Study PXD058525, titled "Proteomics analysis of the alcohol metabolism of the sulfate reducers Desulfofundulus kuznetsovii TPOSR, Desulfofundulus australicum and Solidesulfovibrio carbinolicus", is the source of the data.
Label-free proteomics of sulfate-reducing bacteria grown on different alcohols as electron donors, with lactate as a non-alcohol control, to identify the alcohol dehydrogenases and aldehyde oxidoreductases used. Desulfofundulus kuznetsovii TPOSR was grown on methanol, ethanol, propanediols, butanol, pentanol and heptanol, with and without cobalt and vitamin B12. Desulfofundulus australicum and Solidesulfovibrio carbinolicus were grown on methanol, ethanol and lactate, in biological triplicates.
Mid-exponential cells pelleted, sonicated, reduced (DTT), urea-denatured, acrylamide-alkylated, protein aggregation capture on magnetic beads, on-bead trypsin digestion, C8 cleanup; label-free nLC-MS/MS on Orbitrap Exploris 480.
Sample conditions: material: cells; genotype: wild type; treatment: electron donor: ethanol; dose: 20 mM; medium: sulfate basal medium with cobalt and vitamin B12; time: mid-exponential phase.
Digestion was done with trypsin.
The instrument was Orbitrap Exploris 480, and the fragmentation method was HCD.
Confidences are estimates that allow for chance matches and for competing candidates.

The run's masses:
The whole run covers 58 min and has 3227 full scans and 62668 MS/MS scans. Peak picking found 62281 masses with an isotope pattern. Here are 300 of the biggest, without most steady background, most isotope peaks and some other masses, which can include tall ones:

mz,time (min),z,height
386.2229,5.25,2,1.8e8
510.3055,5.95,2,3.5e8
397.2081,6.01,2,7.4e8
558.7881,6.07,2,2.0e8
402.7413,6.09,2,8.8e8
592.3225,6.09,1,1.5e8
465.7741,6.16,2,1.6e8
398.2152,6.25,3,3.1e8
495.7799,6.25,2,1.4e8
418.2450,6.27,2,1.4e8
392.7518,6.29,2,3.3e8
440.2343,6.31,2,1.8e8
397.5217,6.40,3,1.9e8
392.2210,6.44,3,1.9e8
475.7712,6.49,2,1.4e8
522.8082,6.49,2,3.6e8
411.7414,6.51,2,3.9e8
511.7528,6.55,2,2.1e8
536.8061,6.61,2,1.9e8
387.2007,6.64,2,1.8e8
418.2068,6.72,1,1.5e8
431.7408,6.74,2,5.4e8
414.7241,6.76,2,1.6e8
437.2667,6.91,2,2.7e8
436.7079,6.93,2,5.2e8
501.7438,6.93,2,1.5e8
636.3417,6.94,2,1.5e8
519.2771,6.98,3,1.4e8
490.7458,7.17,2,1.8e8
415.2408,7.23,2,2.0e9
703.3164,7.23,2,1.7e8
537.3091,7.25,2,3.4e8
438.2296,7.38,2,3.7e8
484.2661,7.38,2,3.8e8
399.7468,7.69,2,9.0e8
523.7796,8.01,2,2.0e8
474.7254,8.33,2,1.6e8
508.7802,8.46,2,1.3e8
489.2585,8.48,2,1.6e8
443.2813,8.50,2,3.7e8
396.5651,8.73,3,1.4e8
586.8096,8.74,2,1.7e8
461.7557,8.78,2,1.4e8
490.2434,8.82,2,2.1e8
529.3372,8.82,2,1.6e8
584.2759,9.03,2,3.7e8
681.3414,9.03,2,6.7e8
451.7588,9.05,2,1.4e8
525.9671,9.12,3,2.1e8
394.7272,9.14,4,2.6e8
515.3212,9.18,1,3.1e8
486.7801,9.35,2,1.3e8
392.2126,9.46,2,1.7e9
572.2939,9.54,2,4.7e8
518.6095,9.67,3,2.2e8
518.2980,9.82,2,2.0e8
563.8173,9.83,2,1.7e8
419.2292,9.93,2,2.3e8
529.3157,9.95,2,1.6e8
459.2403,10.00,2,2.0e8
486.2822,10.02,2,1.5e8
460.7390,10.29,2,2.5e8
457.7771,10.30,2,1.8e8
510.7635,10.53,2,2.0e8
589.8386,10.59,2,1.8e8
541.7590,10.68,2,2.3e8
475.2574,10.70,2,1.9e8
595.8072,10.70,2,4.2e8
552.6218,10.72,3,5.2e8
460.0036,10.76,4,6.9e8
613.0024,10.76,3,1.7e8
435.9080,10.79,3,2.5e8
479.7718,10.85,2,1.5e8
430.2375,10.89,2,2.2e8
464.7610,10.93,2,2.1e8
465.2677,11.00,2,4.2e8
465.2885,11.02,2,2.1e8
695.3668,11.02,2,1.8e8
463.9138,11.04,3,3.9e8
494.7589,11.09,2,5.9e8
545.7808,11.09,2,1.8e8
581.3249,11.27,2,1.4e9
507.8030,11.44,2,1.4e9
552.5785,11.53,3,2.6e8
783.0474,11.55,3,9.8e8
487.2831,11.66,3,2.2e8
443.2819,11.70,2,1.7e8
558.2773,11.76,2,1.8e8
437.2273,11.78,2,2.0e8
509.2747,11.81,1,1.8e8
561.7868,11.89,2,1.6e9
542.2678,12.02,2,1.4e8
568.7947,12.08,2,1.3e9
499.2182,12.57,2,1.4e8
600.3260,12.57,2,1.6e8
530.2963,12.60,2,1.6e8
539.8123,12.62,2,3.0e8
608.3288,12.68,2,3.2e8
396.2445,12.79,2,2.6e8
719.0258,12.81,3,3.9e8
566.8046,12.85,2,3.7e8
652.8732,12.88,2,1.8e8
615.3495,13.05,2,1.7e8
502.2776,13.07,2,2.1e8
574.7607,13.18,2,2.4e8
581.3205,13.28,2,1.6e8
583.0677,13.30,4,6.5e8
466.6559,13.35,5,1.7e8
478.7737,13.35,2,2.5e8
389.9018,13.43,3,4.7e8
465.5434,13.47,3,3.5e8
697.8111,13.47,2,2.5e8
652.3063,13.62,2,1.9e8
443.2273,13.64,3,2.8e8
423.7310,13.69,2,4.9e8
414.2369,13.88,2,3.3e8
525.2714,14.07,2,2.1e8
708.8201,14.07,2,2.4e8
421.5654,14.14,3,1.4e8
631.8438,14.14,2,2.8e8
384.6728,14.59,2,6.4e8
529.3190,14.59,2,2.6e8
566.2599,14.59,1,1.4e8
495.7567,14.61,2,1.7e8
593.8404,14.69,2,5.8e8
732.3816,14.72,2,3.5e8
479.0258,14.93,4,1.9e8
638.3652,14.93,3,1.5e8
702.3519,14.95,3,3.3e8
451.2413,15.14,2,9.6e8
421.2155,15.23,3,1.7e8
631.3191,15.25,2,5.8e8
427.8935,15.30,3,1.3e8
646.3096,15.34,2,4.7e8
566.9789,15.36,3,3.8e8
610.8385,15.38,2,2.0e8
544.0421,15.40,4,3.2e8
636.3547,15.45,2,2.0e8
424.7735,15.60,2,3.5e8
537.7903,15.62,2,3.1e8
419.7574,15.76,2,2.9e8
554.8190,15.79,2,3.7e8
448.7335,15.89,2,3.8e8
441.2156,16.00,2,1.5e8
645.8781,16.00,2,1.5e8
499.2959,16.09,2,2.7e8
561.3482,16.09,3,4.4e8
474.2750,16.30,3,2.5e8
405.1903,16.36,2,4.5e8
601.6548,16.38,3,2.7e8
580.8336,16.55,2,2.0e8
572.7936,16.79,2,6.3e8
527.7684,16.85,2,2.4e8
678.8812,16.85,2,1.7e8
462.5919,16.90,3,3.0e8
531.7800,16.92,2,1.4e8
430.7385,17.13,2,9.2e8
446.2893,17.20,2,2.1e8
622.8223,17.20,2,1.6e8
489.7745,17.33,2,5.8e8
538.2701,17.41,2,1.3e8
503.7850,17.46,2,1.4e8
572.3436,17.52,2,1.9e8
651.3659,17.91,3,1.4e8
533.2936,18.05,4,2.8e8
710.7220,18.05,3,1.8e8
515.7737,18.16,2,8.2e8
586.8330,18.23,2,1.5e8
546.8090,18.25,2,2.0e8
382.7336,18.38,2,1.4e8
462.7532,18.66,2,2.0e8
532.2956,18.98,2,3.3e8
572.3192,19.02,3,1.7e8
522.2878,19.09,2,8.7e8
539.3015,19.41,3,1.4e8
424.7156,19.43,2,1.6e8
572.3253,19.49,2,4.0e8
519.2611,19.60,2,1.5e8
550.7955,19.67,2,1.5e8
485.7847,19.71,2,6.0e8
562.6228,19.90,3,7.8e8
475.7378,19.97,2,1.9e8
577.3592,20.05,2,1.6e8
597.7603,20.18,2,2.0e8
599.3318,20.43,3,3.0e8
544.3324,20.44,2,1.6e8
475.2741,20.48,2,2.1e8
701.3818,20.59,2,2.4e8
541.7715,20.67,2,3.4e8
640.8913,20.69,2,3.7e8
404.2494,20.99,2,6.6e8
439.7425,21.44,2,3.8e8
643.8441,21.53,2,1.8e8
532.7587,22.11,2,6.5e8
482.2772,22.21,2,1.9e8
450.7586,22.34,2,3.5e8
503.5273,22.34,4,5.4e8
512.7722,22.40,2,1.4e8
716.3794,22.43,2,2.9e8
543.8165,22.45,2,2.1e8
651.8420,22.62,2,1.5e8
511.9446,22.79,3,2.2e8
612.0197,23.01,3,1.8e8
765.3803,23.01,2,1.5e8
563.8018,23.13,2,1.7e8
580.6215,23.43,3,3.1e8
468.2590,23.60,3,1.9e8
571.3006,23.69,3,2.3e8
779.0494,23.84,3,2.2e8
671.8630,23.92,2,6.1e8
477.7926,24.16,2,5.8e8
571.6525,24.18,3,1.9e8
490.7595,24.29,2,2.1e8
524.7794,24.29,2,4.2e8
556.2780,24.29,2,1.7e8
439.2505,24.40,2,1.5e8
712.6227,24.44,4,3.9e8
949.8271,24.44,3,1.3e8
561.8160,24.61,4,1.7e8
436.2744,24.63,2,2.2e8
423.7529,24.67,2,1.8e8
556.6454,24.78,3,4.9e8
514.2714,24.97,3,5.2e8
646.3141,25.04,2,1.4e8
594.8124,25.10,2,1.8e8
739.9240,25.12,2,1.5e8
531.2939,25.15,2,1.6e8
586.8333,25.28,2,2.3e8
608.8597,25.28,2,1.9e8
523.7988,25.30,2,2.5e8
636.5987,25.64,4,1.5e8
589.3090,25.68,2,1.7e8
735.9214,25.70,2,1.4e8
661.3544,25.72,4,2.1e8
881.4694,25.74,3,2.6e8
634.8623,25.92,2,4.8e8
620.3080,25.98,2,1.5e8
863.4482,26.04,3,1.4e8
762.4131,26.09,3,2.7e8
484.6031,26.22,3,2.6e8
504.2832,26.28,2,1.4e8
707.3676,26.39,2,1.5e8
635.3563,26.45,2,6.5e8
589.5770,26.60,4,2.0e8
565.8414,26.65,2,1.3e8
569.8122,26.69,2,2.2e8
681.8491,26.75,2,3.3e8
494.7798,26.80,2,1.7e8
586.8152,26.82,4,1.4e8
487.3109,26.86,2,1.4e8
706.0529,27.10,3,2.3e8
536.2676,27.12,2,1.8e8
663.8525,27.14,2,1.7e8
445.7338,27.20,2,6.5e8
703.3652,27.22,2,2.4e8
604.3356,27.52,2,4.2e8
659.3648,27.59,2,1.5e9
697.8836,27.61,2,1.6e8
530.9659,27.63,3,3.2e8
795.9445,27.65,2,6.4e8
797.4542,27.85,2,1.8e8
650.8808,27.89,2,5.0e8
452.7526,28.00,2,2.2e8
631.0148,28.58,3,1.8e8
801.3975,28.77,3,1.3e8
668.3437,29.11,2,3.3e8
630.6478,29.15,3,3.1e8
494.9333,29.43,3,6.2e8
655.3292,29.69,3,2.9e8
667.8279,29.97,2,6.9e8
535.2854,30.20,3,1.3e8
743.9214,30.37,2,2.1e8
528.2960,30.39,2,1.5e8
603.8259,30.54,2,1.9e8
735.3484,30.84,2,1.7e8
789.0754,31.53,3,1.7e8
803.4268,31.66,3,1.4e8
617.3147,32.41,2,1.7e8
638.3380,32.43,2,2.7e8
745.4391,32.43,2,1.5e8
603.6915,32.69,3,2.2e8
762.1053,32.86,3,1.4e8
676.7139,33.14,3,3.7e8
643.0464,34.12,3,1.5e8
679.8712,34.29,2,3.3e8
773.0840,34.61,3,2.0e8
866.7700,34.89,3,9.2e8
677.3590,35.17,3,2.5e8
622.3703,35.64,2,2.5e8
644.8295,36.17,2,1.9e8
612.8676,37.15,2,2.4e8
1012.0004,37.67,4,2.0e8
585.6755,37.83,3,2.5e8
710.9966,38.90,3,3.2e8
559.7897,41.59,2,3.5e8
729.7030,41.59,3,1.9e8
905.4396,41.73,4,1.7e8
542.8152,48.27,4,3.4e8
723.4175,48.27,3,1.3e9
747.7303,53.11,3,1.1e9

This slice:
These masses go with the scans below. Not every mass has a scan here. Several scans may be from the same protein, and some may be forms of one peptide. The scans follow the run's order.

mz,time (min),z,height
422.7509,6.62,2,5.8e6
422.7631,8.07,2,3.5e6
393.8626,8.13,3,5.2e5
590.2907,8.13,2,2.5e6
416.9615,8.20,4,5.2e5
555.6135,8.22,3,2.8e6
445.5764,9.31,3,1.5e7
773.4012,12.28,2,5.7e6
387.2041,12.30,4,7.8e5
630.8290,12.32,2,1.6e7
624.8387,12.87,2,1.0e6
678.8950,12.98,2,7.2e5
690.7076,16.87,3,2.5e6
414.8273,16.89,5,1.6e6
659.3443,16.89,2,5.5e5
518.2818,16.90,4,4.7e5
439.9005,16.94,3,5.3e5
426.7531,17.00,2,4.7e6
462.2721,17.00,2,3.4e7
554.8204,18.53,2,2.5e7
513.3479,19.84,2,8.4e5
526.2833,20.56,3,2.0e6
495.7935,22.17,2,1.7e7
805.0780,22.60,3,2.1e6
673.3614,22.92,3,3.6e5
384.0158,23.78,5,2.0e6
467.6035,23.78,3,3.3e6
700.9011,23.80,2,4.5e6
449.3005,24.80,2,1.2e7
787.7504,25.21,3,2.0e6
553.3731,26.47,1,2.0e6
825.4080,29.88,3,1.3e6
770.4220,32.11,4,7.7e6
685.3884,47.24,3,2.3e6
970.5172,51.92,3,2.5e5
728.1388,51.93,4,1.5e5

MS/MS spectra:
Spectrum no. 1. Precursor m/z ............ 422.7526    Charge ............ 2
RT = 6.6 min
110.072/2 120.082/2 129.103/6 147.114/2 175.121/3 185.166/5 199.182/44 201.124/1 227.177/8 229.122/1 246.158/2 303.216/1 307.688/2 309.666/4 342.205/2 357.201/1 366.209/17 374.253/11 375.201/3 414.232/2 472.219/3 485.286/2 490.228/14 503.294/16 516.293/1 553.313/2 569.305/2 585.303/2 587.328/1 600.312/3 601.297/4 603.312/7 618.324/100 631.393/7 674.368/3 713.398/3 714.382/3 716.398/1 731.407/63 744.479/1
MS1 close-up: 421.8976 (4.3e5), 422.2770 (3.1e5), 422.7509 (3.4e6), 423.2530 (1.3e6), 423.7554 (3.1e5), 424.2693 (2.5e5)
Proposed sequence: ILDEARK (98%)
Source protein: Ribonuclease Y (rny, A0A4P6HP30, Solidesulfovibrio carbinolicus)
Marked peaks: 129.103 -> y1-H2O, 147.114 -> y1, 199.182 -> a2, 201.124 -> int. LD-CO, 227.177 -> b2, 229.122 -> int. LD, 303.216 -> y2, 309.666 -> y5^2, 342.205 -> b3, 357.201 -> y6-H2O^2, 366.209 -> y6^2, 374.253 -> y3, 472.219 -> int. DEAR, 485.286 -> y4-H2O, 503.294 -> y4, 600.312 -> y5-H2O, 601.297 -> y5-NH3, 618.324 -> y5, 713.398 -> y6-H2O, 714.382 -> y6-NH3, 731.407 -> y6

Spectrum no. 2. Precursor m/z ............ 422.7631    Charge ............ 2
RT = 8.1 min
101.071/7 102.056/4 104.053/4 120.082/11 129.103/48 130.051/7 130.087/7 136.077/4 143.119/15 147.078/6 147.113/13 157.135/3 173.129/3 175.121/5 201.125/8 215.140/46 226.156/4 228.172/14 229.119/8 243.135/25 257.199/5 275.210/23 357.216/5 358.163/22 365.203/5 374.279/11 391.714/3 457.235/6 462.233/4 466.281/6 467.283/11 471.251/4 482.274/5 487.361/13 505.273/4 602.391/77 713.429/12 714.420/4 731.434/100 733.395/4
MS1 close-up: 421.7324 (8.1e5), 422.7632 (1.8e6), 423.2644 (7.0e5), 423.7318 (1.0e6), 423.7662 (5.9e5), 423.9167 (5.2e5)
Proposed sequence: IEDIVKK (99%)
Source protein: Ribonuclease Y (rny, A0A4P6HP30, Solidesulfovibrio carbinolicus)
Marked peaks: 102.056 -> immonium E, 129.103 -> y1-H2O, 130.087 -> y1-NH3, 147.113 -> y1, 201.125 -> int. DI-CO, 215.140 -> a2, 228.172 -> int. VK, 229.119 -> int. DI, 243.135 -> b2, 257.199 -> y2-H2O, 275.210 -> y2, 357.216 -> y6-H2O^2, 358.163 -> b3, 374.279 -> y3, 457.235 -> int. EDIV, 471.251 -> b4, 487.361 -> y4, 602.391 -> y5, 713.429 -> y6-H2O, 731.434 -> y6

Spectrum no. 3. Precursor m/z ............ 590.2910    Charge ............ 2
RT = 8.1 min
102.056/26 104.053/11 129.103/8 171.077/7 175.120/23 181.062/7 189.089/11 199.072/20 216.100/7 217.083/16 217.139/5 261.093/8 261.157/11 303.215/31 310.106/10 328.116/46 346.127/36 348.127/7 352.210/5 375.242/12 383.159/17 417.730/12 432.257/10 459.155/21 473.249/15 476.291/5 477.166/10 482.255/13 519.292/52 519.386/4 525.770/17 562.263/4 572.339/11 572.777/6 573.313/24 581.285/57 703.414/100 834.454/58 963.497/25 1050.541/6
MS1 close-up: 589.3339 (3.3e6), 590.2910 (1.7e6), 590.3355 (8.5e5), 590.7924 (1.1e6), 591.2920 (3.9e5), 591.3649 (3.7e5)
Proposed sequence: ESEMLASEKR (99%)
Source protein: Ribonuclease Y (rny, A0A4P6HP30, Solidesulfovibrio carbinolicus)
Marked peaks: 102.056 -> a1, 104.053 -> immonium M, 175.120 -> y1, 189.089 -> a2, 199.072 -> b2-H2O, 217.083 -> b2, 261.093 -> int. EM, 303.215 -> y2, 328.116 -> b3-H2O, 346.127 -> b3, 348.127 -> int. SEM, 352.210 -> y6^2, 417.730 -> y7^2, 432.257 -> y3, 459.155 -> b4-H2O, 473.249 -> y8-H2O^2, 477.166 -> b4, 482.255 -> y8^2, 519.292 -> y4, 525.770 -> y9^2, 581.285 -> p-H2O^2, 703.414 -> y6, 834.454 -> y7, 963.497 -> y8

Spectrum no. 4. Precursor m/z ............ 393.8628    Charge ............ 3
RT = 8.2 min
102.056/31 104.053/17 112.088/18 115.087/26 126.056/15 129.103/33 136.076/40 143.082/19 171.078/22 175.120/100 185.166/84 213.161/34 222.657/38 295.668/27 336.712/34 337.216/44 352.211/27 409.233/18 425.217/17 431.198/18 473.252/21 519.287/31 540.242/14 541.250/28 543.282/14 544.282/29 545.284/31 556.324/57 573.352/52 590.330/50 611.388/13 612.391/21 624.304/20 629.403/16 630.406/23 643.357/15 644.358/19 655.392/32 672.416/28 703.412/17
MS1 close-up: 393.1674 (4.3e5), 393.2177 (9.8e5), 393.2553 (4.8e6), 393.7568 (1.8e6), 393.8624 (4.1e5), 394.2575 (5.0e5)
The same neutral mass as scan 3, at another charge and at about the same time. The peaks in common include that scan's y1, y4, y6 and y6^2.
Proposed sequence: ESEMLASEKR (90%)
Source protein: Ribonuclease Y (rny, A0A4P6HP30, Solidesulfovibrio carbinolicus)
Marked peaks: 102.056 -> a1, 104.053 -> immonium M, 112.088 -> immonium R-NH3, 175.120 -> y1, 295.668 -> y5^2, 352.211 -> y6^2, 473.252 -> y8-H2O^2, 519.287 -> y4, 590.330 -> y5, 703.412 -> y6

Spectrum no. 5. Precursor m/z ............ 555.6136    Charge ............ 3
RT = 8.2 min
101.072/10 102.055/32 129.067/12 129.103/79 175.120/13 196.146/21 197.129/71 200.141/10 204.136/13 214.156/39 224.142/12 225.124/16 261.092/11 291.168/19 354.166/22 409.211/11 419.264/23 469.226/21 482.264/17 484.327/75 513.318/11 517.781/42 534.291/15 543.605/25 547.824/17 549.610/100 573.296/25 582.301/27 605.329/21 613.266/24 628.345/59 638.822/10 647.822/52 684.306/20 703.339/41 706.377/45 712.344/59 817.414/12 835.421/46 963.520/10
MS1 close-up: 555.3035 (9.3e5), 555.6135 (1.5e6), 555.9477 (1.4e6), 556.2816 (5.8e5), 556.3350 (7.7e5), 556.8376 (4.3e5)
Proposed sequence: QIEMEAKETADKSGK (99%)
Source protein: Ribonuclease Y (rny, A0A4P6HP30, Solidesulfovibrio carbinolicus)
Marked peaks: 101.072 -> a1, 102.055 -> immonium E, 129.103 -> y1-H2O, 200.141 -> int. AK, 204.136 -> y2, 214.156 -> a2, 224.142 -> b2-H2O, 225.124 -> b2-NH3, 261.092 -> int. EM, 291.168 -> y3, 354.166 -> b3-NH3, 409.211 -> y8-H2O^2, 419.264 -> y4, 482.264 -> y9^2, 517.781 -> y10^2, 534.291 -> y5, 549.610 -> p-H2O^3, 573.296 -> y11-H2O^2, 582.301 -> y11^2, 605.329 -> y6, 613.266 -> b5-H2O, 638.822 -> y12-H2O^2, 647.822 -> y12^2, 684.306 -> b6-H2O, 703.339 -> y13-H2O^2, 706.377 -> y7, 712.344 -> y13^2, 817.414 -> y8-H2O, 835.421 -> y8, 963.520 -> y9

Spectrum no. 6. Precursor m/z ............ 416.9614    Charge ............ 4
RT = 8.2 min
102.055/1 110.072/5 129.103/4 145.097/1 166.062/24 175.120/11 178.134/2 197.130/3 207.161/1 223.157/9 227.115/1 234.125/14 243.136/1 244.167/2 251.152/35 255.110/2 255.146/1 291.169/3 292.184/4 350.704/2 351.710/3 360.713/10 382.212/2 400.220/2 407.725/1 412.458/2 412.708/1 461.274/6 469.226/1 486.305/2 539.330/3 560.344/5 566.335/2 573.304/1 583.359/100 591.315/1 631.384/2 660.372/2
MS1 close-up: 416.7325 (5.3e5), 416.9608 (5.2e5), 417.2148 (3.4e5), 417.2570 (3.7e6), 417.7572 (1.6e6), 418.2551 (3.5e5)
Proposed sequence: QIEMEAKETADKSGK (60%)
Source protein: Ribonuclease Y (rny, A0A4P6HP30, Solidesulfovibrio carbinolicus), if the peptide is right
Marked peaks: 102.055 -> immonium E, 129.103 -> y1-H2O, 291.169 -> y3, 412.458 -> p-H2O^4, 412.708 -> p-NH3^4, 573.304 -> y11-H2O^2

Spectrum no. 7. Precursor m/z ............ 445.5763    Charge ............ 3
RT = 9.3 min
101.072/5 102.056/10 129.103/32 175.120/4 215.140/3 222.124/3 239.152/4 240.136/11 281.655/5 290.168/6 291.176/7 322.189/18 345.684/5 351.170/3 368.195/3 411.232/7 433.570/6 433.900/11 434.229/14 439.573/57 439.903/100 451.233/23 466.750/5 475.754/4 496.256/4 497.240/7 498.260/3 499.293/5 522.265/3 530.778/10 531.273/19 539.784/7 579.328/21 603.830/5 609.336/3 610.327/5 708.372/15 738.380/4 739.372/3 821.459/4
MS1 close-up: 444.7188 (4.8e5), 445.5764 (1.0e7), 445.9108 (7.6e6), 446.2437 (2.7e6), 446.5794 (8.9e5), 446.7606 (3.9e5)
Proposed sequence: QKQELEKEFR (99%)
Source protein: Ribonuclease Y (rny, A0A4P6HP30, Solidesulfovibrio carbinolicus)
Marked peaks: 101.072 -> a1, 102.056 -> immonium E, 175.120 -> y1, 239.152 -> b2-H2O, 240.136 -> b2-NH3, 281.655 -> y4-NH3^2, 290.168 -> y4^2, 322.189 -> y2, 345.684 -> y5-H2O^2, 368.195 -> b3-NH3, 411.232 -> y6^2, 439.573 -> p-H2O^3, 439.903 -> p-NH3^3, 451.233 -> y3, 466.750 -> y7-H2O^2, 475.754 -> y7^2, 496.256 -> b4-H2O, 497.240 -> b4-NH3, 498.260 -> b8-H2O^2, 499.293 -> int. KQEL, 530.778 -> y8-H2O^2, 531.273 -> y8-NH3^2, 539.784 -> y8^2, 579.328 -> y4, 603.830 -> y9^2, 609.336 -> b5-H2O, 610.327 -> b5-NH3, 708.372 -> y5, 738.380 -> b6-H2O, 739.372 -> b6-NH3, 821.459 -> y6

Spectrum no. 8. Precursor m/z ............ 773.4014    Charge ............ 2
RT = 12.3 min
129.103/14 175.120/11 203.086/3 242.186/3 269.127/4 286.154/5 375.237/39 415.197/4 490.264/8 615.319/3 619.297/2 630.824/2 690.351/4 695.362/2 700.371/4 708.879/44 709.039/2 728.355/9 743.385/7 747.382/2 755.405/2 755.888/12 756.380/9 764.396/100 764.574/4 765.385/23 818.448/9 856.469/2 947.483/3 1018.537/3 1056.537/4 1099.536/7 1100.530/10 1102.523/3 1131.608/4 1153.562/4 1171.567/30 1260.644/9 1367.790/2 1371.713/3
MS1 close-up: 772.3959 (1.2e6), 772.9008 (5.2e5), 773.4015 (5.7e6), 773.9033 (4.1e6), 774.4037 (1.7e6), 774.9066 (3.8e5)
Proposed sequence: ERELAEKAEDLSR (99%)
Source protein: Ribonuclease Y (rny, A0A4P6HP30, Solidesulfovibrio carbinolicus)
Marked peaks: 175.120 -> y1, 269.127 -> b2-NH3, 286.154 -> b2, 375.237 -> y3, 415.197 -> b3, 490.264 -> y4, 619.297 -> y5, 630.824 -> y11^2, 690.351 -> y6, 700.371 -> y12-NH3^2, 708.879 -> y12^2, 728.355 -> b6, 764.396 -> p-H2O^2, 818.448 -> y7, 856.469 -> b7, 947.483 -> y8, 1018.537 -> y9, 1056.537 -> b9, 1131.608 -> y10, 1153.562 -> b10-H2O, 1171.567 -> b10, 1260.644 -> y11

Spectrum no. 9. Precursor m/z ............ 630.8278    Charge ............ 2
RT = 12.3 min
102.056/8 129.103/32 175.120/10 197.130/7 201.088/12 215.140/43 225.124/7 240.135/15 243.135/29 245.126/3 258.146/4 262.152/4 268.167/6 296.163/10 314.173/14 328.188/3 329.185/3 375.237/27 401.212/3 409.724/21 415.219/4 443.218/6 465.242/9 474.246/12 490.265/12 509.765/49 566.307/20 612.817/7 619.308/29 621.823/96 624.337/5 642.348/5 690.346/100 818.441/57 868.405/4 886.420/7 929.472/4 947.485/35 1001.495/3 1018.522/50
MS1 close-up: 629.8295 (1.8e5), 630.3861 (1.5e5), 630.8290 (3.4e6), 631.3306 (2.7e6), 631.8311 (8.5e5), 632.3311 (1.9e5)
Against scan 8, this peptide measures about 285.15 Da lighter. Shared peaks include scan 8's y1, y3, y4, y5, y6, y7, y8 and y9. Shifted by that mass, divided by the ion's charge: that scan's b6 to 443.218 (b4 here), b10 to 886.420 (b8 here), y12^2 to 566.307 (y10^2 here).
Proposed sequence: ELAEKAEDLSR (99%)
Source protein: Ribonuclease Y (rny, A0A4P6HP30, Solidesulfovibrio carbinolicus)
Marked peaks: 102.056 -> a1, 175.120 -> y1, 201.088 -> int. AE, 215.140 -> a2, 225.124 -> b2-H2O, 240.135 -> int. EK-H2O, 243.135 -> b2, 245.126 -> y2-NH3, 258.146 -> int. EK, 262.152 -> y2, 296.163 -> b3-H2O, 314.173 -> b3, 329.185 -> int. AEK, 375.237 -> y3, 401.212 -> y7-NH3^2, 409.724 -> y7^2, 415.219 -> a4, 443.218 -> b4, 465.242 -> y8-H2O^2, 474.246 -> y8^2, 490.265 -> y4, 509.765 -> y9^2, 566.307 -> y10^2, 619.308 -> y5, 621.823 -> p-H2O^2, 624.337 -> b6-H2O, 642.348 -> b6, 690.346 -> y6, 818.441 -> y7, 868.405 -> b8-H2O, 886.420 -> b8, 929.472 -> y8-H2O, 947.485 -> y8, 1001.495 -> y9-NH3, 1018.522 -> y9

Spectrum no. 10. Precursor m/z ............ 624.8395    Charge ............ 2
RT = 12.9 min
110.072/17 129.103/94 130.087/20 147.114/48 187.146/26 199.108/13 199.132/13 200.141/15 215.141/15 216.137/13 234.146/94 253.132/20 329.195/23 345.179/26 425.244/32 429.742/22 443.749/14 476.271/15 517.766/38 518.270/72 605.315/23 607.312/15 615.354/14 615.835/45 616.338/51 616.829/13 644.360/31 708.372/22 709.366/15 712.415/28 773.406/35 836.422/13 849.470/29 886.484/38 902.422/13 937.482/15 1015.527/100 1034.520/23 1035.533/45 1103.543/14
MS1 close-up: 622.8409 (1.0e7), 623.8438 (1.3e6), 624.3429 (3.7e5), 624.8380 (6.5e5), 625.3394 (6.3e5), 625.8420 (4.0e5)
Proposed sequence: KRLMDEIESK (99%)
Source protein: Ribonuclease Y (rny, A0A4P6HP30, Solidesulfovibrio carbinolicus)
Marked peaks: 129.103 -> y1-H2O, 130.087 -> y1-NH3, 147.114 -> y1, 216.137 -> y2-H2O, 234.146 -> y2, 345.179 -> y3-H2O, 443.749 -> b7^2, 476.271 -> y4, 605.315 -> y5, 615.835 -> p-H2O^2, 616.338 -> p-H2O^2 isotope, 644.360 -> b5, 773.406 -> b6, 886.484 -> b7, 1015.527 -> b8, 1103.543 -> y9-NH3

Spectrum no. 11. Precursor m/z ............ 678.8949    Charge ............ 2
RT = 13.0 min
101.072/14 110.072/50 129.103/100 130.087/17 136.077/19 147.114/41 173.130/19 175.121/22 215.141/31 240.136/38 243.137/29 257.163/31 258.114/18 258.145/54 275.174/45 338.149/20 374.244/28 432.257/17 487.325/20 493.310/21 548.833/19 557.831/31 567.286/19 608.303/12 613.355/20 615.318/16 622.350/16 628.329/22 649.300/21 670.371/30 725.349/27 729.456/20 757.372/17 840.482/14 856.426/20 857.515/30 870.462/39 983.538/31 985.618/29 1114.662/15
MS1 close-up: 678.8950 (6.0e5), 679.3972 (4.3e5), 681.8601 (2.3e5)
Proposed sequence: LEEKQELIVQK (99%)
Source protein: Ribonuclease Y (rny, A0A4P6HP30, Solidesulfovibrio carbinolicus)
Marked peaks: 101.072 -> immonium Q, 129.103 -> y1-H2O, 130.087 -> y1-NH3, 147.114 -> y1, 215.141 -> a2, 243.137 -> b2, 257.163 -> y2-H2O, 258.145 -> y2-NH3, 275.174 -> y2, 374.244 -> y3, 487.325 -> y4, 493.310 -> y8^2, 548.833 -> y9-H2O^2, 557.831 -> y9^2, 613.355 -> y10-H2O^2, 622.350 -> y10^2, 628.329 -> b5, 670.371 -> p-NH3^2, 729.456 -> y6, 757.372 -> b6, 840.482 -> y7-NH3, 857.515 -> y7, 870.462 -> b7, 983.538 -> b8, 985.618 -> y8, 1114.662 -> y9

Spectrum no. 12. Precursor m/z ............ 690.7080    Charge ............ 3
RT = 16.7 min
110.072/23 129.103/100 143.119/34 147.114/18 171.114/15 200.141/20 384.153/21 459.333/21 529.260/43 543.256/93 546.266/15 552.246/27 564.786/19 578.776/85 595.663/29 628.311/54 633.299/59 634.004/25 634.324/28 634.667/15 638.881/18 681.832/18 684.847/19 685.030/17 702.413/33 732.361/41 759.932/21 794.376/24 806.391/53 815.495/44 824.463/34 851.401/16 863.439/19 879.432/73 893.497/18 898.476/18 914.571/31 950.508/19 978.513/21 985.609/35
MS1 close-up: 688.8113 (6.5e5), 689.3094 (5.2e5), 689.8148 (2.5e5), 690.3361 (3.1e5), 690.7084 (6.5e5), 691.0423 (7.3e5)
Proposed sequence: AVDHEIEGPHAVIGADLAKK (99%)
Source protein: Ribonuclease Y (rny, A0A4P6HP30, Solidesulfovibrio carbinolicus)
Marked peaks: 110.072 -> immonium H, 129.103 -> y1-H2O, 143.119 -> a2, 147.114 -> y1, 171.114 -> b2, 200.141 -> int. AK, 459.333 -> y4, 543.256 -> b10^2, 552.246 -> b5, 578.776 -> b11^2, 595.663 -> y17^3, 628.311 -> b12^2, 634.004 -> y18^3, 638.881 -> y13^2, 684.847 -> b13^2, 685.030 -> p-NH3^3, 702.413 -> y7, 759.932 -> y15^2, 794.376 -> b7, 806.391 -> b16^2, 815.495 -> y8, 824.463 -> y16^2, 851.401 -> b8, 914.571 -> y9, 950.508 -> y18^2, 985.609 -> y10
Apparently also in the isolation window: ESGQVFVSGAADGR (2+, m/z 690.34): 546.266 -> y6, 633.299 -> y7, 879.432 -> y9, 978.513 -> y10

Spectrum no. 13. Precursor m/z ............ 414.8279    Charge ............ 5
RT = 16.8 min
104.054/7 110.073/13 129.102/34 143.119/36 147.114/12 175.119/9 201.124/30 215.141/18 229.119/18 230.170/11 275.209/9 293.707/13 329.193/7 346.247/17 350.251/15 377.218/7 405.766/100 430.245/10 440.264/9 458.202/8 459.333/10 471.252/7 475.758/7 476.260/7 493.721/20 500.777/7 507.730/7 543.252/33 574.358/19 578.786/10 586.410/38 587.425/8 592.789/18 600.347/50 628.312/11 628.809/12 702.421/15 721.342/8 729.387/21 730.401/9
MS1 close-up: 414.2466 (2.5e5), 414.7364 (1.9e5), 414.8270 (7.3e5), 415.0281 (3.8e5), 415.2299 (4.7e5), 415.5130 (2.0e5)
Same neutral mass as scan 12, in a different charge state and at about the same time. The peaks in common include that scan's b12^2, y1, y4 and y7.
Proposed sequence: AVDHEIEGPHAVIGADLAKK (90%)
Source protein: Ribonuclease Y (rny, A0A4P6HP30, Solidesulfovibrio carbinolicus)
Marked peaks: 110.073 -> immonium H, 129.102 -> y1-H2O, 143.119 -> a2, 147.114 -> y1, 230.170 -> y4^2, 275.209 -> y2, 346.247 -> y3, 459.333 -> y4, 574.358 -> y5, 628.312 -> b12^2, 628.809 -> b12^2 isotope, 702.421 -> y7

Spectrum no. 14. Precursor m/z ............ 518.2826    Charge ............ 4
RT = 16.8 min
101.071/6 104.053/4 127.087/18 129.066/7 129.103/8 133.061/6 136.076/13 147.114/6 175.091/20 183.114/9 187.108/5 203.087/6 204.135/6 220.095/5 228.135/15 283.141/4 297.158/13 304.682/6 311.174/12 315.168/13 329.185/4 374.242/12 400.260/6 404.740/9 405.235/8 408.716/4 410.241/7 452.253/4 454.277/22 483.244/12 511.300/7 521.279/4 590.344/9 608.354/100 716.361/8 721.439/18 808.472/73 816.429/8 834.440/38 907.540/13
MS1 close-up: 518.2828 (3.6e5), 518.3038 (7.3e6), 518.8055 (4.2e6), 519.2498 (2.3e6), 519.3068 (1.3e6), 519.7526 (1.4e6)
Proposed sequence: AVDHEIEGPHAVIGADLAKK (60%)
Source protein: Ribonuclease Y (rny, A0A4P6HP30, Solidesulfovibrio carbinolicus), if the peptide is right
Marked peaks: 129.103 -> y1-H2O, 147.114 -> y1
Apparently also in the isolation window: GAVSLPHGLGK (2+, m/z 518.30): 129.066 -> b2, 204.135 -> y2, 228.135 -> b3, 315.168 -> b4, 374.242 -> y4, 511.300 -> y5, 608.354 -> y6, 721.439 -> y7, 808.472 -> y8, 907.540 -> y9

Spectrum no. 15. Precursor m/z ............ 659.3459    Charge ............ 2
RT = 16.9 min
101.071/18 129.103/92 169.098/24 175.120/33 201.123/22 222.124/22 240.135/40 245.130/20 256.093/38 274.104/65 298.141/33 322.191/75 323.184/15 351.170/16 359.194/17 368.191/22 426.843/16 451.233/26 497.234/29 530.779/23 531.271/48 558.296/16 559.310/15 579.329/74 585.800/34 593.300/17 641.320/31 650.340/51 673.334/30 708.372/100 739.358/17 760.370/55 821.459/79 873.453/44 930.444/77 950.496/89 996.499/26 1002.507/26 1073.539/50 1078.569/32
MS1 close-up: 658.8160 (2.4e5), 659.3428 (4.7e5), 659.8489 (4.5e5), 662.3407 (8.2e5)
Against scan 7, this peptide measures about 17.03 Da lighter. The peaks in common include scan 7's y1, y2, y3, y4, y5 and y6.
Proposed sequence: [Gln->pyro-Glu]-QKQELEKEFR (99%)
Source protein: Ribonuclease Y (rny, A0A4P6HP30, Solidesulfovibrio carbinolicus)
Marked peaks: 101.071 -> immonium Q, 175.120 -> y1, 222.124 -> b2-H2O, 240.135 -> b2, 322.191 -> y2, 351.170 -> b3-NH3, 368.191 -> b3, 451.233 -> y3, 497.234 -> b4, 530.779 -> y8-H2O^2, 531.271 -> y8-NH3^2, 579.329 -> y4, 593.300 -> b5-NH3, 650.340 -> p-H2O^2, 708.372 -> y5, 739.358 -> b6, 821.459 -> y6, 950.496 -> y7, 996.499 -> b8, 1078.569 -> y8

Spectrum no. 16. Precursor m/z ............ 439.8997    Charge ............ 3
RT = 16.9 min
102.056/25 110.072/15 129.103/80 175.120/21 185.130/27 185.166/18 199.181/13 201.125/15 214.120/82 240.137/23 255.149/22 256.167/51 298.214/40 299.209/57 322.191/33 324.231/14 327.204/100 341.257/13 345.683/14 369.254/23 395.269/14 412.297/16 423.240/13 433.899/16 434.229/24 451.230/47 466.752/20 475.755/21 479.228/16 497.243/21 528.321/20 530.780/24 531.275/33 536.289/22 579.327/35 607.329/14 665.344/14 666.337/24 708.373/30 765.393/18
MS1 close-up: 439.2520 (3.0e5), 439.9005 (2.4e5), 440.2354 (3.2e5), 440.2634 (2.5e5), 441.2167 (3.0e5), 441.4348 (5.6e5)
Same neutral mass as scan 15, in a different charge state and at about the same time. Recurring here: scan 15's b2, b4, y1, y2, y3, y4 and y5.
Proposed sequence: [Gln->pyro-Glu]-QKQELEKEFR (99%)
Source protein: Ribonuclease Y (rny, A0A4P6HP30, Solidesulfovibrio carbinolicus)
Marked peaks: 102.056 -> immonium E, 175.120 -> y1, 240.137 -> b2, 322.191 -> y2, 345.683 -> y5-H2O^2, 433.899 -> p-H2O^3, 434.229 -> b7^2, 451.230 -> y3, 466.752 -> y7-H2O^2, 475.755 -> y7^2, 479.228 -> b4-H2O, 497.243 -> b4, 530.780 -> y8-H2O^2, 531.275 -> y8-NH3^2, 579.327 -> y4, 708.373 -> y5

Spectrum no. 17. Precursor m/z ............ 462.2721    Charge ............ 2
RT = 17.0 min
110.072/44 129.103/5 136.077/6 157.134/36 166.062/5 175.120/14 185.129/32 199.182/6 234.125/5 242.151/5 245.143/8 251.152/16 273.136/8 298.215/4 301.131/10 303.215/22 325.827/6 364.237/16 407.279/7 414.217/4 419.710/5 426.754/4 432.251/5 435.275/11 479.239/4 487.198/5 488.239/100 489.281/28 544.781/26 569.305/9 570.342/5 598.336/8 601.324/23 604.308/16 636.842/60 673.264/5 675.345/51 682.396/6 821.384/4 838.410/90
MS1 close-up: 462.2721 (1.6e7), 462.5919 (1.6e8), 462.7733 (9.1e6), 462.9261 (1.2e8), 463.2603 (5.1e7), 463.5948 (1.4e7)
Proposed sequence: AGLLHDLGK (90%)
Source protein: Ribonuclease Y (rny, A0A4P6HP30, Solidesulfovibrio carbinolicus)
Marked peaks: 110.072 -> immonium H, 129.103 -> y1-H2O, 242.151 -> b3, 426.754 -> y8^2, 432.251 -> y4, 569.305 -> y5, 682.396 -> y6
Apparently also in the isolation window: IALLHYADGEKR (3+, m/z 462.59): 175.120 -> y1, 185.129 -> b2, 298.215 -> b3, 303.215 -> y2, 489.281 -> y4, 604.308 -> y5, 675.345 -> y6, 838.410 -> y7

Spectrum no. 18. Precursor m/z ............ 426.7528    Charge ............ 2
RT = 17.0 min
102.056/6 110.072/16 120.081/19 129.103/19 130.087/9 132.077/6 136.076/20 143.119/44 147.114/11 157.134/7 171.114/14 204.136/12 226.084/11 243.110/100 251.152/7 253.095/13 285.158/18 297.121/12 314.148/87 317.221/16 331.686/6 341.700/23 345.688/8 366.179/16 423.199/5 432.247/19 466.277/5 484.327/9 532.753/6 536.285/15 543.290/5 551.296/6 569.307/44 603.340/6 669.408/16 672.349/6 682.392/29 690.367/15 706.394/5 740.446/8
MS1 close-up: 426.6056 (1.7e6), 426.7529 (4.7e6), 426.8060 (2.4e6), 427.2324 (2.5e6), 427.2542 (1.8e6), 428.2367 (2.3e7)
Compared with scan 17, the neutral mass is about 71.04 Da lighter. Shared peaks include that scan's y4, y5 and y6. Moved by the same mass: scan 17's b3 to 171.114 (b2 here).
Proposed sequence: GLLHDLGK (65%) / GLLHDIGK (30%)
Source protein: Ribonuclease Y (rny, A0A4P6HP30, Solidesulfovibrio carbinolicus)
Marked peaks (best match): 110.072 -> immonium H, 129.103 -> y1-H2O, 130.087 -> y1-NH3, 143.119 -> a2, 147.114 -> y1, 171.114 -> b2, 204.136 -> y2, 251.152 -> int. LH, 253.095 -> int. HD, 285.158 -> y5^2, 317.221 -> y3, 341.700 -> y6^2, 366.179 -> int. LHD, 423.199 -> int. HDLG, 432.247 -> y4, 536.285 -> b5, 551.296 -> y5-H2O, 569.307 -> y5, 682.392 -> y6, 706.394 -> b7

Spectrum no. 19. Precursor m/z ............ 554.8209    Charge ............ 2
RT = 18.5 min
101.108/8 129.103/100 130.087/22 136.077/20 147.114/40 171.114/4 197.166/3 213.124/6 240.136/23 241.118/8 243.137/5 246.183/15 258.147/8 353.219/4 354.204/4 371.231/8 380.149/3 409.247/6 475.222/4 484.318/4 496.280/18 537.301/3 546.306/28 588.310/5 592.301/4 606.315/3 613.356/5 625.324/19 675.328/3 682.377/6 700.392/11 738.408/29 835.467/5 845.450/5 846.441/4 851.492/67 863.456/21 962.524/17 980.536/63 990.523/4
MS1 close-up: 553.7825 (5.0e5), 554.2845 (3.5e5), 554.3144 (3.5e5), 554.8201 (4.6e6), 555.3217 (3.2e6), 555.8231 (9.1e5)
Proposed sequence: KELLESYVK (99%)
Source protein: Ribonuclease Y (rny, A0A4P6HP30, Solidesulfovibrio carbinolicus)
Marked peaks: 101.108 -> a1, 129.103 -> y1-H2O, 130.087 -> y1-NH3, 136.077 -> immonium Y, 147.114 -> y1, 240.136 -> b2-H2O, 241.118 -> b2-NH3, 243.137 -> int. EL, 246.183 -> y2, 258.147 -> b2, 353.219 -> b3-H2O, 354.204 -> b3-NH3, 371.231 -> b3, 380.149 -> int. ESY, 409.247 -> y3, 484.318 -> b4, 496.280 -> y4, 546.306 -> p-NH3^2, 613.356 -> b5, 625.324 -> y5, 682.377 -> b6-H2O, 700.392 -> b6, 738.408 -> y6, 845.450 -> b7-H2O, 851.492 -> y7, 863.456 -> b7, 962.524 -> b8, 980.536 -> y8

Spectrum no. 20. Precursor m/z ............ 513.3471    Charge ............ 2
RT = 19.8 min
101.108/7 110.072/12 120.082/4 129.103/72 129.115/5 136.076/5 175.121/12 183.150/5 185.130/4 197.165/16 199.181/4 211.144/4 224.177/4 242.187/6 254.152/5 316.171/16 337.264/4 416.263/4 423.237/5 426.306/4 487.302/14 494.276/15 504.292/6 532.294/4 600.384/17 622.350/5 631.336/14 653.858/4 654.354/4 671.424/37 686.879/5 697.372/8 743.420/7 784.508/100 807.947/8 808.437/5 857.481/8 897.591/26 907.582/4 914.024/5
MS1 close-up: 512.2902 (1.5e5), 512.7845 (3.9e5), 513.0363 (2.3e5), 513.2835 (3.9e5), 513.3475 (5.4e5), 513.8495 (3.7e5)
Proposed sequence: KILALAIQR (99%)
Source protein: Ribonuclease Y (rny, A0A4P6HP30, Solidesulfovibrio carbinolicus)
Marked peaks: 101.108 -> a1, 129.115 -> immonium R, 175.121 -> y1, 185.130 -> int. LA, 224.177 -> b2-H2O, 242.187 -> b2, 337.264 -> b3-H2O, 416.263 -> y3, 426.306 -> b4, 487.302 -> y4, 600.384 -> y5, 671.424 -> y6, 784.508 -> y7, 897.591 -> y8

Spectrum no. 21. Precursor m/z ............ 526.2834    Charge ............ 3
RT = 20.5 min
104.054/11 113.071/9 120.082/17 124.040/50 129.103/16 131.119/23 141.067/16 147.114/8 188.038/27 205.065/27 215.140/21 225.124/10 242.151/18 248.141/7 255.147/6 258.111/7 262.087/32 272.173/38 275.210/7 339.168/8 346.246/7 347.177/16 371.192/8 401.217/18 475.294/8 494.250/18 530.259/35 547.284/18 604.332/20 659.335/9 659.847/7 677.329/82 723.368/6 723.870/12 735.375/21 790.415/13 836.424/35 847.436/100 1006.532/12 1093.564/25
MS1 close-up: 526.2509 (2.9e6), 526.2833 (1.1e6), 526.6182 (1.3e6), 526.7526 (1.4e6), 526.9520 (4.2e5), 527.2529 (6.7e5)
Proposed sequence: LQEISGLTMEEAKK (99%)
Source protein: Ribonuclease Y (rny, A0A4P6HP30, Solidesulfovibrio carbinolicus)
Marked peaks: 104.054 -> immonium M, 129.103 -> y1-H2O, 147.114 -> y1, 225.124 -> b2-NH3, 242.151 -> b2, 275.210 -> y2, 346.246 -> y3, 371.192 -> b3, 475.294 -> y4, 547.284 -> y10^2, 604.332 -> y5, 723.368 -> y13-H2O^2, 723.870 -> y13-NH3^2, 735.375 -> y6, 836.424 -> y7, 1006.532 -> y9, 1093.564 -> y10
Apparently also in the isolation window: GM[Oxidation]GLFEEPR (2+, m/z 526.25): 205.065 -> b2, 262.087 -> b3, 272.173 -> y2, 401.217 -> y3, 530.259 -> y4, 677.329 -> y5, 790.415 -> y6, 847.436 -> y7

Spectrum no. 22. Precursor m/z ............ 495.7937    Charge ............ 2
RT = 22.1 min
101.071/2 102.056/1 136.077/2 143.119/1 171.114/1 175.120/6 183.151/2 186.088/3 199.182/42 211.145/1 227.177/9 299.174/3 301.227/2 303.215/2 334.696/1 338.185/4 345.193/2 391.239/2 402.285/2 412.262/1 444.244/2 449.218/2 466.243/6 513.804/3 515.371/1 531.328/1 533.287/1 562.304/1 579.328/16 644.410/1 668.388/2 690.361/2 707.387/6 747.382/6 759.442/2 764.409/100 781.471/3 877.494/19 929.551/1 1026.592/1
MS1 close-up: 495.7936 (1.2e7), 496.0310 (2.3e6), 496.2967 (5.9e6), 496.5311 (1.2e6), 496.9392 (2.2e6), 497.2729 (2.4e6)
Proposed sequence: LLGQLQYR (99%)
Source protein: Ribonuclease Y (rny, A0A4P6HP30, Solidesulfovibrio carbinolicus)
Marked peaks: 101.071 -> immonium Q, 136.077 -> immonium Y, 143.119 -> int. LG-CO, 171.114 -> int. LG, 175.120 -> y1, 199.182 -> a2, 227.177 -> b2, 299.174 -> int. LGQ, 338.185 -> y2, 412.262 -> b4, 449.218 -> y3-NH3, 466.243 -> y3, 562.304 -> y4-NH3, 579.328 -> y4, 690.361 -> y5-NH3, 707.387 -> y5, 747.382 -> y6-NH3, 764.409 -> y6, 877.494 -> y7
Apparently also in the isolation window: QGKVHIYEPGLDELVKR (4+, m/z 496.03): 186.088 -> b2, 303.215 -> y2, 402.285 -> y3, 515.371 -> y4, 644.410 -> y5, 759.442 -> y6, 929.551 -> y8

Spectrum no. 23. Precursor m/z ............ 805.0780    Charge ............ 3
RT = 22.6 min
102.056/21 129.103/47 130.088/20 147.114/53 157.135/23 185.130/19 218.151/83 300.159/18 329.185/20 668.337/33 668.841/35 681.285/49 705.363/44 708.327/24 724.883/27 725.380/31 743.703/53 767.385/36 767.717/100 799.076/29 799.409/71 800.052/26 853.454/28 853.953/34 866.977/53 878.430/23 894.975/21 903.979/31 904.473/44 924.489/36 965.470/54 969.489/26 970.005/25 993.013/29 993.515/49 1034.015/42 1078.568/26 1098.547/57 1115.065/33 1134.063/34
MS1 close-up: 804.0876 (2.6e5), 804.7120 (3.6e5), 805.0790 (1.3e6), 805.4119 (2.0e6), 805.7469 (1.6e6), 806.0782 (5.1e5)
Proposed sequence: LADEHDKRLQEISGLTMEEAK (99%)
Source protein: Ribonuclease Y (rny, A0A4P6HP30, Solidesulfovibrio carbinolicus)
Marked peaks: 102.056 -> immonium E, 129.103 -> y1-H2O, 130.088 -> y1-NH3, 147.114 -> y1, 157.135 -> a2, 185.130 -> b2, 218.151 -> y2, 300.159 -> b3, 329.185 -> y3-H2O, 668.337 -> b11^2, 668.841 -> b11^2 isotope, 681.285 -> b6, 705.363 -> y18^3, 708.327 -> y6, 724.883 -> b12^2, 725.380 -> b12^2 isotope, 743.703 -> y19^3, 767.385 -> y20^3, 799.076 -> p-H2O^3, 799.409 -> p-NH3^3, 853.454 -> b15^2, 853.953 -> b15^2 isotope, 866.977 -> y15^2, 878.430 -> y8, 894.975 -> b16-H2O^2, 903.979 -> b16^2, 904.473 -> b16^2 isotope, 924.489 -> y16^2, 965.470 -> b8, 969.489 -> b17^2, 993.013 -> y17^2, 993.515 -> y17^2 isotope, 1034.015 -> b18^2, 1078.568 -> b9, 1098.547 -> b19^2, 1115.065 -> y19^2, 1134.063 -> b20^2

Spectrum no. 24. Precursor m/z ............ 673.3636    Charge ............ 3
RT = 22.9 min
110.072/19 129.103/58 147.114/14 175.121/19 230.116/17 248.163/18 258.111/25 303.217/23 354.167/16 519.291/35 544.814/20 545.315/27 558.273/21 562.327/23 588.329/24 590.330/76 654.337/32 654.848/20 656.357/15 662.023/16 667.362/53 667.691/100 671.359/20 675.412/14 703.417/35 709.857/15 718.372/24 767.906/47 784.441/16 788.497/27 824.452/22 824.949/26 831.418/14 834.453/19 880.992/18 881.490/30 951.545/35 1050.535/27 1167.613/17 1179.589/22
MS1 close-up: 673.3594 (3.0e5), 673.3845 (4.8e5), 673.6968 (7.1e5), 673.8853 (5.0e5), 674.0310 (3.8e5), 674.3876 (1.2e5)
Compared with scan 3, this peptide measures about 838.50 Da heavier. Recurring here: that scan's y1, y2, y4, y6 and y7.
Proposed sequence: QELIVQKESEMLASEKR (99%)
Source protein: Ribonuclease Y (rny, A0A4P6HP30, Solidesulfovibrio carbinolicus)
Marked peaks: 175.121 -> y1, 230.116 -> a2, 258.111 -> b2, 303.217 -> y2, 354.167 -> b3-NH3, 519.291 -> y4, 590.330 -> y5, 654.337 -> y11^2, 667.362 -> p-H2O^3, 667.691 -> p-NH3^3, 703.417 -> y6, 709.857 -> y12-NH3^2, 718.372 -> y12^2, 767.906 -> y13^2, 824.452 -> y14^2, 824.949 -> y14^2 isotope, 834.453 -> y7, 880.992 -> y15^2, 881.490 -> y15^2 isotope, 1050.535 -> y9, 1179.589 -> y10
Apparently also in the isolation window: GLSHYLIGSVATK (2+, m/z 673.38): 147.114 -> y1, 248.163 -> y2, 558.273 -> b5, 562.327 -> y6, 671.359 -> b6, 675.412 -> y7, 784.441 -> b7, 788.497 -> y8

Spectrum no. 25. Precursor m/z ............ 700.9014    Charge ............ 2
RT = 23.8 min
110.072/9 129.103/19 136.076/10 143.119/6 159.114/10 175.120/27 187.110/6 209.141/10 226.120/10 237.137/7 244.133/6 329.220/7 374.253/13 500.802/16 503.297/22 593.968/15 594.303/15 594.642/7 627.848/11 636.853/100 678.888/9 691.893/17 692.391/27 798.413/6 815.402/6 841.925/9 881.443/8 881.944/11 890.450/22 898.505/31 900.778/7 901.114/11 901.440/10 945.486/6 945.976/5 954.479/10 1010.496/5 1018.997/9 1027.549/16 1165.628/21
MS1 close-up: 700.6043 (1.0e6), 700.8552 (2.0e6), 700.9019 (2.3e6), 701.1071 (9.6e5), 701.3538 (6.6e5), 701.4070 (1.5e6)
Compared with scan 1, this peptide measures about 556.30 Da heavier. Shared peaks include that scan's y3 and y4. Moved by the same mass: scan 1's b3 to 898.505 (b8 here).
Proposed sequence: TLADRILDEARK (90%)
Source protein: Ribonuclease Y (rny, A0A4P6HP30, Solidesulfovibrio carbinolicus)
Marked peaks: 129.103 -> y1-H2O, 374.253 -> y3, 500.802 -> y8^2, 503.297 -> y4, 627.848 -> b11^2, 691.893 -> p-H2O^2, 692.391 -> p-NH3^2, 898.505 -> b8, 1027.549 -> b9

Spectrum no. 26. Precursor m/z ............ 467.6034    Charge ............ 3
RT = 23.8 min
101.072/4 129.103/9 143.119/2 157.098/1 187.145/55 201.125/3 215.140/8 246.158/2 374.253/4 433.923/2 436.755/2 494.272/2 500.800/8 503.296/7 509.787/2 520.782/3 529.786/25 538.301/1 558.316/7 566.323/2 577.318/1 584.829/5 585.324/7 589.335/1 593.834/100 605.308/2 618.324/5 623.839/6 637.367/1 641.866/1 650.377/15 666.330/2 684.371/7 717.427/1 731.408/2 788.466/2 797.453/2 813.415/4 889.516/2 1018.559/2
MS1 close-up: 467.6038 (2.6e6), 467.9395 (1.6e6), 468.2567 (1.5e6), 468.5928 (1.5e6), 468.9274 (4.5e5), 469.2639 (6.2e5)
Same neutral mass as scan 25, in a different charge state and at about the same time. The peaks in common include that scan's y3, y4 and y8^2.
Proposed sequence: TLADRILDEARK (99%)
Source protein: Ribonuclease Y (rny, A0A4P6HP30, Solidesulfovibrio carbinolicus)
Marked peaks: 129.103 -> y1-H2O, 187.145 -> a2, 215.140 -> b2, 374.253 -> y3, 500.800 -> y8^2, 503.296 -> y4, 558.316 -> y9^2, 584.829 -> y10-H2O^2, 585.324 -> y10-NH3^2, 593.834 -> y10^2, 618.324 -> y5, 641.866 -> y11-NH3^2, 650.377 -> y11^2, 731.408 -> y6
Apparently also in the isolation window: GVDIETAKEALTR (3+, m/z 468.26): 157.098 -> b2, 589.335 -> y5, 717.427 -> y6, 788.466 -> y7, 889.516 -> y8, 1018.559 -> y9

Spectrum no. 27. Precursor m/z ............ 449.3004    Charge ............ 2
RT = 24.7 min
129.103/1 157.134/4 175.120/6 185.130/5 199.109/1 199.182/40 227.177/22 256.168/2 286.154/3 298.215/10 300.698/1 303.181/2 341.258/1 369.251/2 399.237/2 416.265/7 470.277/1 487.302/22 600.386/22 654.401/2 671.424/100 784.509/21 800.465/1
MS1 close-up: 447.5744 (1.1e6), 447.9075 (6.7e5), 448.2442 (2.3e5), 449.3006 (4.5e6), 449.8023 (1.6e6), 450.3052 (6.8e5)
Relative to scan 20, this peptide measures about 128.09 Da lighter. Recurring here: scan 20's y1, y3, y4, y5, y6 and y7. Moved by the same mass: that scan's b4 to 298.215 (b3 here).
Proposed sequence: ILALAIQR (99%)
Source protein: Ribonuclease Y (rny, A0A4P6HP30, Solidesulfovibrio carbinolicus)
Marked peaks: 157.134 -> int. LA-CO, 175.120 -> y1, 185.130 -> int. LA, 199.182 -> a2, 227.177 -> b2, 256.168 -> int. ALA, 286.154 -> y2-NH3, 298.215 -> b3, 300.698 -> y5^2, 303.181 -> y2, 369.251 -> int. LALA, 399.237 -> y3-NH3, 416.265 -> y3, 470.277 -> y4-NH3, 487.302 -> y4, 600.386 -> y5, 654.401 -> y6-NH3, 671.424 -> y6, 784.509 -> y7

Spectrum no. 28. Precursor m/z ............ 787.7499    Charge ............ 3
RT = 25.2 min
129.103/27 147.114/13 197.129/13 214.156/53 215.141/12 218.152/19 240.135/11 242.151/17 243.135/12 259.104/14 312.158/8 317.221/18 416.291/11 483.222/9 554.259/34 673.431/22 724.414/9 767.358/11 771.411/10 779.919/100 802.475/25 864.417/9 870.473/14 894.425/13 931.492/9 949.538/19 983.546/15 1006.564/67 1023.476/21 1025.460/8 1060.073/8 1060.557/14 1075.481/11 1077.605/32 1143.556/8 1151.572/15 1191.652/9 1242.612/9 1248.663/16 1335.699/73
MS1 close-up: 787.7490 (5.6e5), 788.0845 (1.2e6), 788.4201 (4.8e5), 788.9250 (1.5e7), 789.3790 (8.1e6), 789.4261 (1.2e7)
Compared with scan 11, the neutral mass is about 1004.45 Da heavier. Shared peaks include scan 11's b2, b7, b8 and y1. Moved by the same mass, divided by the ion's charge: that scan's y9^2 to 1060.073 (y18^2 here).
Proposed sequence: LEEKQELIVQKESEMLASEK (90%)
Source protein: Ribonuclease Y (rny, A0A4P6HP30, Solidesulfovibrio carbinolicus)
Marked peaks: 129.103 -> y1-H2O, 147.114 -> y1, 215.141 -> a2, 243.135 -> b2, 870.473 -> b7, 894.425 -> y8, 931.492 -> y16^2, 983.546 -> b8, 1023.476 -> y9, 1060.073 -> y18^2, 1151.572 -> y10

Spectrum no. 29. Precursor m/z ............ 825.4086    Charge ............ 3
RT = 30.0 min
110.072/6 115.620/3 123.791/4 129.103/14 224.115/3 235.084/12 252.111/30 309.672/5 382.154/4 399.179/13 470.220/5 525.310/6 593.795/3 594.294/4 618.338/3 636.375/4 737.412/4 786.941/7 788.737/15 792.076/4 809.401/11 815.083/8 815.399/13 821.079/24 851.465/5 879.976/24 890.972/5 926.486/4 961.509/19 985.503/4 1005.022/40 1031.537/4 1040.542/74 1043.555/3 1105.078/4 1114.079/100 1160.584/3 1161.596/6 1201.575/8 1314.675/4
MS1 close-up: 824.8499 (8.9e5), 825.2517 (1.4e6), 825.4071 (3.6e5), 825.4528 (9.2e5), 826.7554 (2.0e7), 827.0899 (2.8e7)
Proposed sequence: no peptide assigned

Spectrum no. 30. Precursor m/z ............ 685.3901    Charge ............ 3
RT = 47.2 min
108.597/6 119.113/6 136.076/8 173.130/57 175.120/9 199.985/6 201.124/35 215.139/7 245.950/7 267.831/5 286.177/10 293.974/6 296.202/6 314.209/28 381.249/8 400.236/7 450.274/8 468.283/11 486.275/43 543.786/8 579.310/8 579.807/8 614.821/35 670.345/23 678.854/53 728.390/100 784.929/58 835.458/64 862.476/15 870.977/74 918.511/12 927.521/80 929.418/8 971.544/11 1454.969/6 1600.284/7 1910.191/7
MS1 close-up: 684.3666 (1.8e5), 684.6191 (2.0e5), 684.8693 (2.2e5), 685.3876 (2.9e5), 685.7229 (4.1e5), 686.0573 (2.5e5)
Proposed sequence: SILATLVQAADSLSGARPGAR (99%)
Source protein: Ribonuclease Y (rny, A0A4P6HP30, Solidesulfovibrio carbinolicus)
Marked peaks: 173.130 -> a2, 175.120 -> y1, 201.124 -> b2, 215.139 -> int. TL, 286.177 -> int. LAT, 296.202 -> b3-H2O, 314.209 -> b3, 400.236 -> y4, 468.283 -> b5-H2O, 486.275 -> y10^2, 543.786 -> y11^2, 579.310 -> y12^2, 579.807 -> y12^2 isotope, 614.821 -> y13^2, 670.345 -> y14-NH3^2, 678.854 -> y14^2, 728.390 -> y15^2, 784.929 -> y16^2, 835.458 -> y17^2, 862.476 -> y18-NH3^2, 870.977 -> y18^2, 918.511 -> y19-H2O^2, 927.521 -> y19^2, 971.544 -> y10

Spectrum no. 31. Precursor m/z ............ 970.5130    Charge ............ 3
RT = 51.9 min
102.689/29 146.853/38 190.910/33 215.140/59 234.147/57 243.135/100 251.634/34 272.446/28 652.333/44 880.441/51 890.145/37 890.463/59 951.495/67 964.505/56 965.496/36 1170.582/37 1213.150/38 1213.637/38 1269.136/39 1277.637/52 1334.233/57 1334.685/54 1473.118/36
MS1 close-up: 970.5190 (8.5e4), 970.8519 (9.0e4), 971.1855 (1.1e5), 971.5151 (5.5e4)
Proposed sequence: ELLESYVKRLEELENLALDFDGVSK (90%)
Source protein: Ribonuclease Y (rny, A0A4P6HP30, Solidesulfovibrio carbinolicus)
Marked peaks: 215.140 -> a2, 234.147 -> y2, 243.135 -> b2, 652.333 -> y6, 880.441 -> y8, 951.495 -> y9, 964.505 -> p-H2O^3, 965.496 -> y17-H2O^2, 1213.150 -> y21^2, 1269.136 -> y22-NH3^2, 1277.637 -> y22^2

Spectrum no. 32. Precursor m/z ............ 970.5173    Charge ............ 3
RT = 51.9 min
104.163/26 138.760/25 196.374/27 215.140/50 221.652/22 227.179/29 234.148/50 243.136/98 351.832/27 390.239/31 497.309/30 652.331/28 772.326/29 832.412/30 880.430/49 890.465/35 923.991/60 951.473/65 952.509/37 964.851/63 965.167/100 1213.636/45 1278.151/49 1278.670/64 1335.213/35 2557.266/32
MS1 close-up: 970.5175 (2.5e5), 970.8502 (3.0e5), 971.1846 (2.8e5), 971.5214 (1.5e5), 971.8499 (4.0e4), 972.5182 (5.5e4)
Same precursor as scan 31 and at about the same time. Shared peaks include that scan's b2, y2, y6, y8 and y9.
Proposed sequence: ELLESYVKRLEELENLALDFDGVSK (90%)
Source protein: Ribonuclease Y (rny, A0A4P6HP30, Solidesulfovibrio carbinolicus)
Marked peaks: 215.140 -> a2, 234.148 -> y2, 243.136 -> b2, 390.239 -> y4, 652.331 -> y6, 880.430 -> y8, 951.473 -> y9, 964.851 -> p-NH3^3

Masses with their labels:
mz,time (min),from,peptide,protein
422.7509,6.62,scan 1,ILDEARK,rny
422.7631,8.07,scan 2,IEDIVKK,rny
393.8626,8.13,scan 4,ESEMLASEKR,rny
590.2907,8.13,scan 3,ESEMLASEKR,rny
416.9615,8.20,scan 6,QIEMEAKETADKSGK (uncertain),"rny, if the peptide is right"
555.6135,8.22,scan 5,QIEMEAKETADKSGK,rny
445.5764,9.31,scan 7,QKQELEKEFR,rny
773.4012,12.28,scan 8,ERELAEKAEDLSR,rny
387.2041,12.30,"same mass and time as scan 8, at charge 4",ERELAEKAEDLSR,rny
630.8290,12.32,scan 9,ELAEKAEDLSR,rny
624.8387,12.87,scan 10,KRLMDEIESK,rny
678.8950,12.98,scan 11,LEEKQELIVQK,rny
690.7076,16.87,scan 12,AVDHEIEGPHAVIGADLAKK,rny
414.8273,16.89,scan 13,AVDHEIEGPHAVIGADLAKK,rny
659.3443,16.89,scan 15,[Gln->pyro-Glu]-QKQELEKEFR,rny
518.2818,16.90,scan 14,AVDHEIEGPHAVIGADLAKK (uncertain),"rny, if the peptide is right"
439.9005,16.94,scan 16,[Gln->pyro-Glu]-QKQELEKEFR,rny
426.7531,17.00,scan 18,GLLHDLGK (I or L uncertain),rny
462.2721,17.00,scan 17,AGLLHDLGK,rny
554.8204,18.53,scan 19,KELLESYVK,rny
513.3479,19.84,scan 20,KILALAIQR,rny
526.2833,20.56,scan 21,LQEISGLTMEEAKK,rny
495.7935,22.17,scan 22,LLGQLQYR,rny
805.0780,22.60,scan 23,LADEHDKRLQEISGLTMEEAK,rny
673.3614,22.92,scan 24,QELIVQKESEMLASEKR,rny
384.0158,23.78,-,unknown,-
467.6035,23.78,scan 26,TLADRILDEARK,rny
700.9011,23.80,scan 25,TLADRILDEARK,rny
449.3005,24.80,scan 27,ILALAIQR,rny
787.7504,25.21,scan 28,LEEKQELIVQKESEMLASEK,rny
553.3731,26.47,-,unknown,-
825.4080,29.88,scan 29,unknown,-
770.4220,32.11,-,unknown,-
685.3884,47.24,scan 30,SILATLVQAADSLSGARPGAR,rny
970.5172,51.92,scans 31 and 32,ELLESYVKRLEELENLALDFDGVSK,rny
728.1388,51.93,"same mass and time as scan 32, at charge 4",ELLESYVKRLEELENLALDFDGVSK,rny

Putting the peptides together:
- Scans 1, 2, 3, 4, 5, 7, 8, 9, 10, 11, 12, 13, 15, 16, 17, 18, 19, 20, 21, 22, 23, 24, 25, 26, 27, 28, 30, 31 and 32: 23 peptides of Ribonuclease Y (rny, A0A4P6HP30, Solidesulfovibrio carbinolicus). These scans cover residues 37-48, 68-77, 97-117, 122-165, 176-199, 283-289, 321-328, 363-391 and 413-459 of its 519 residues. Scans 6 and 14 may belong here too.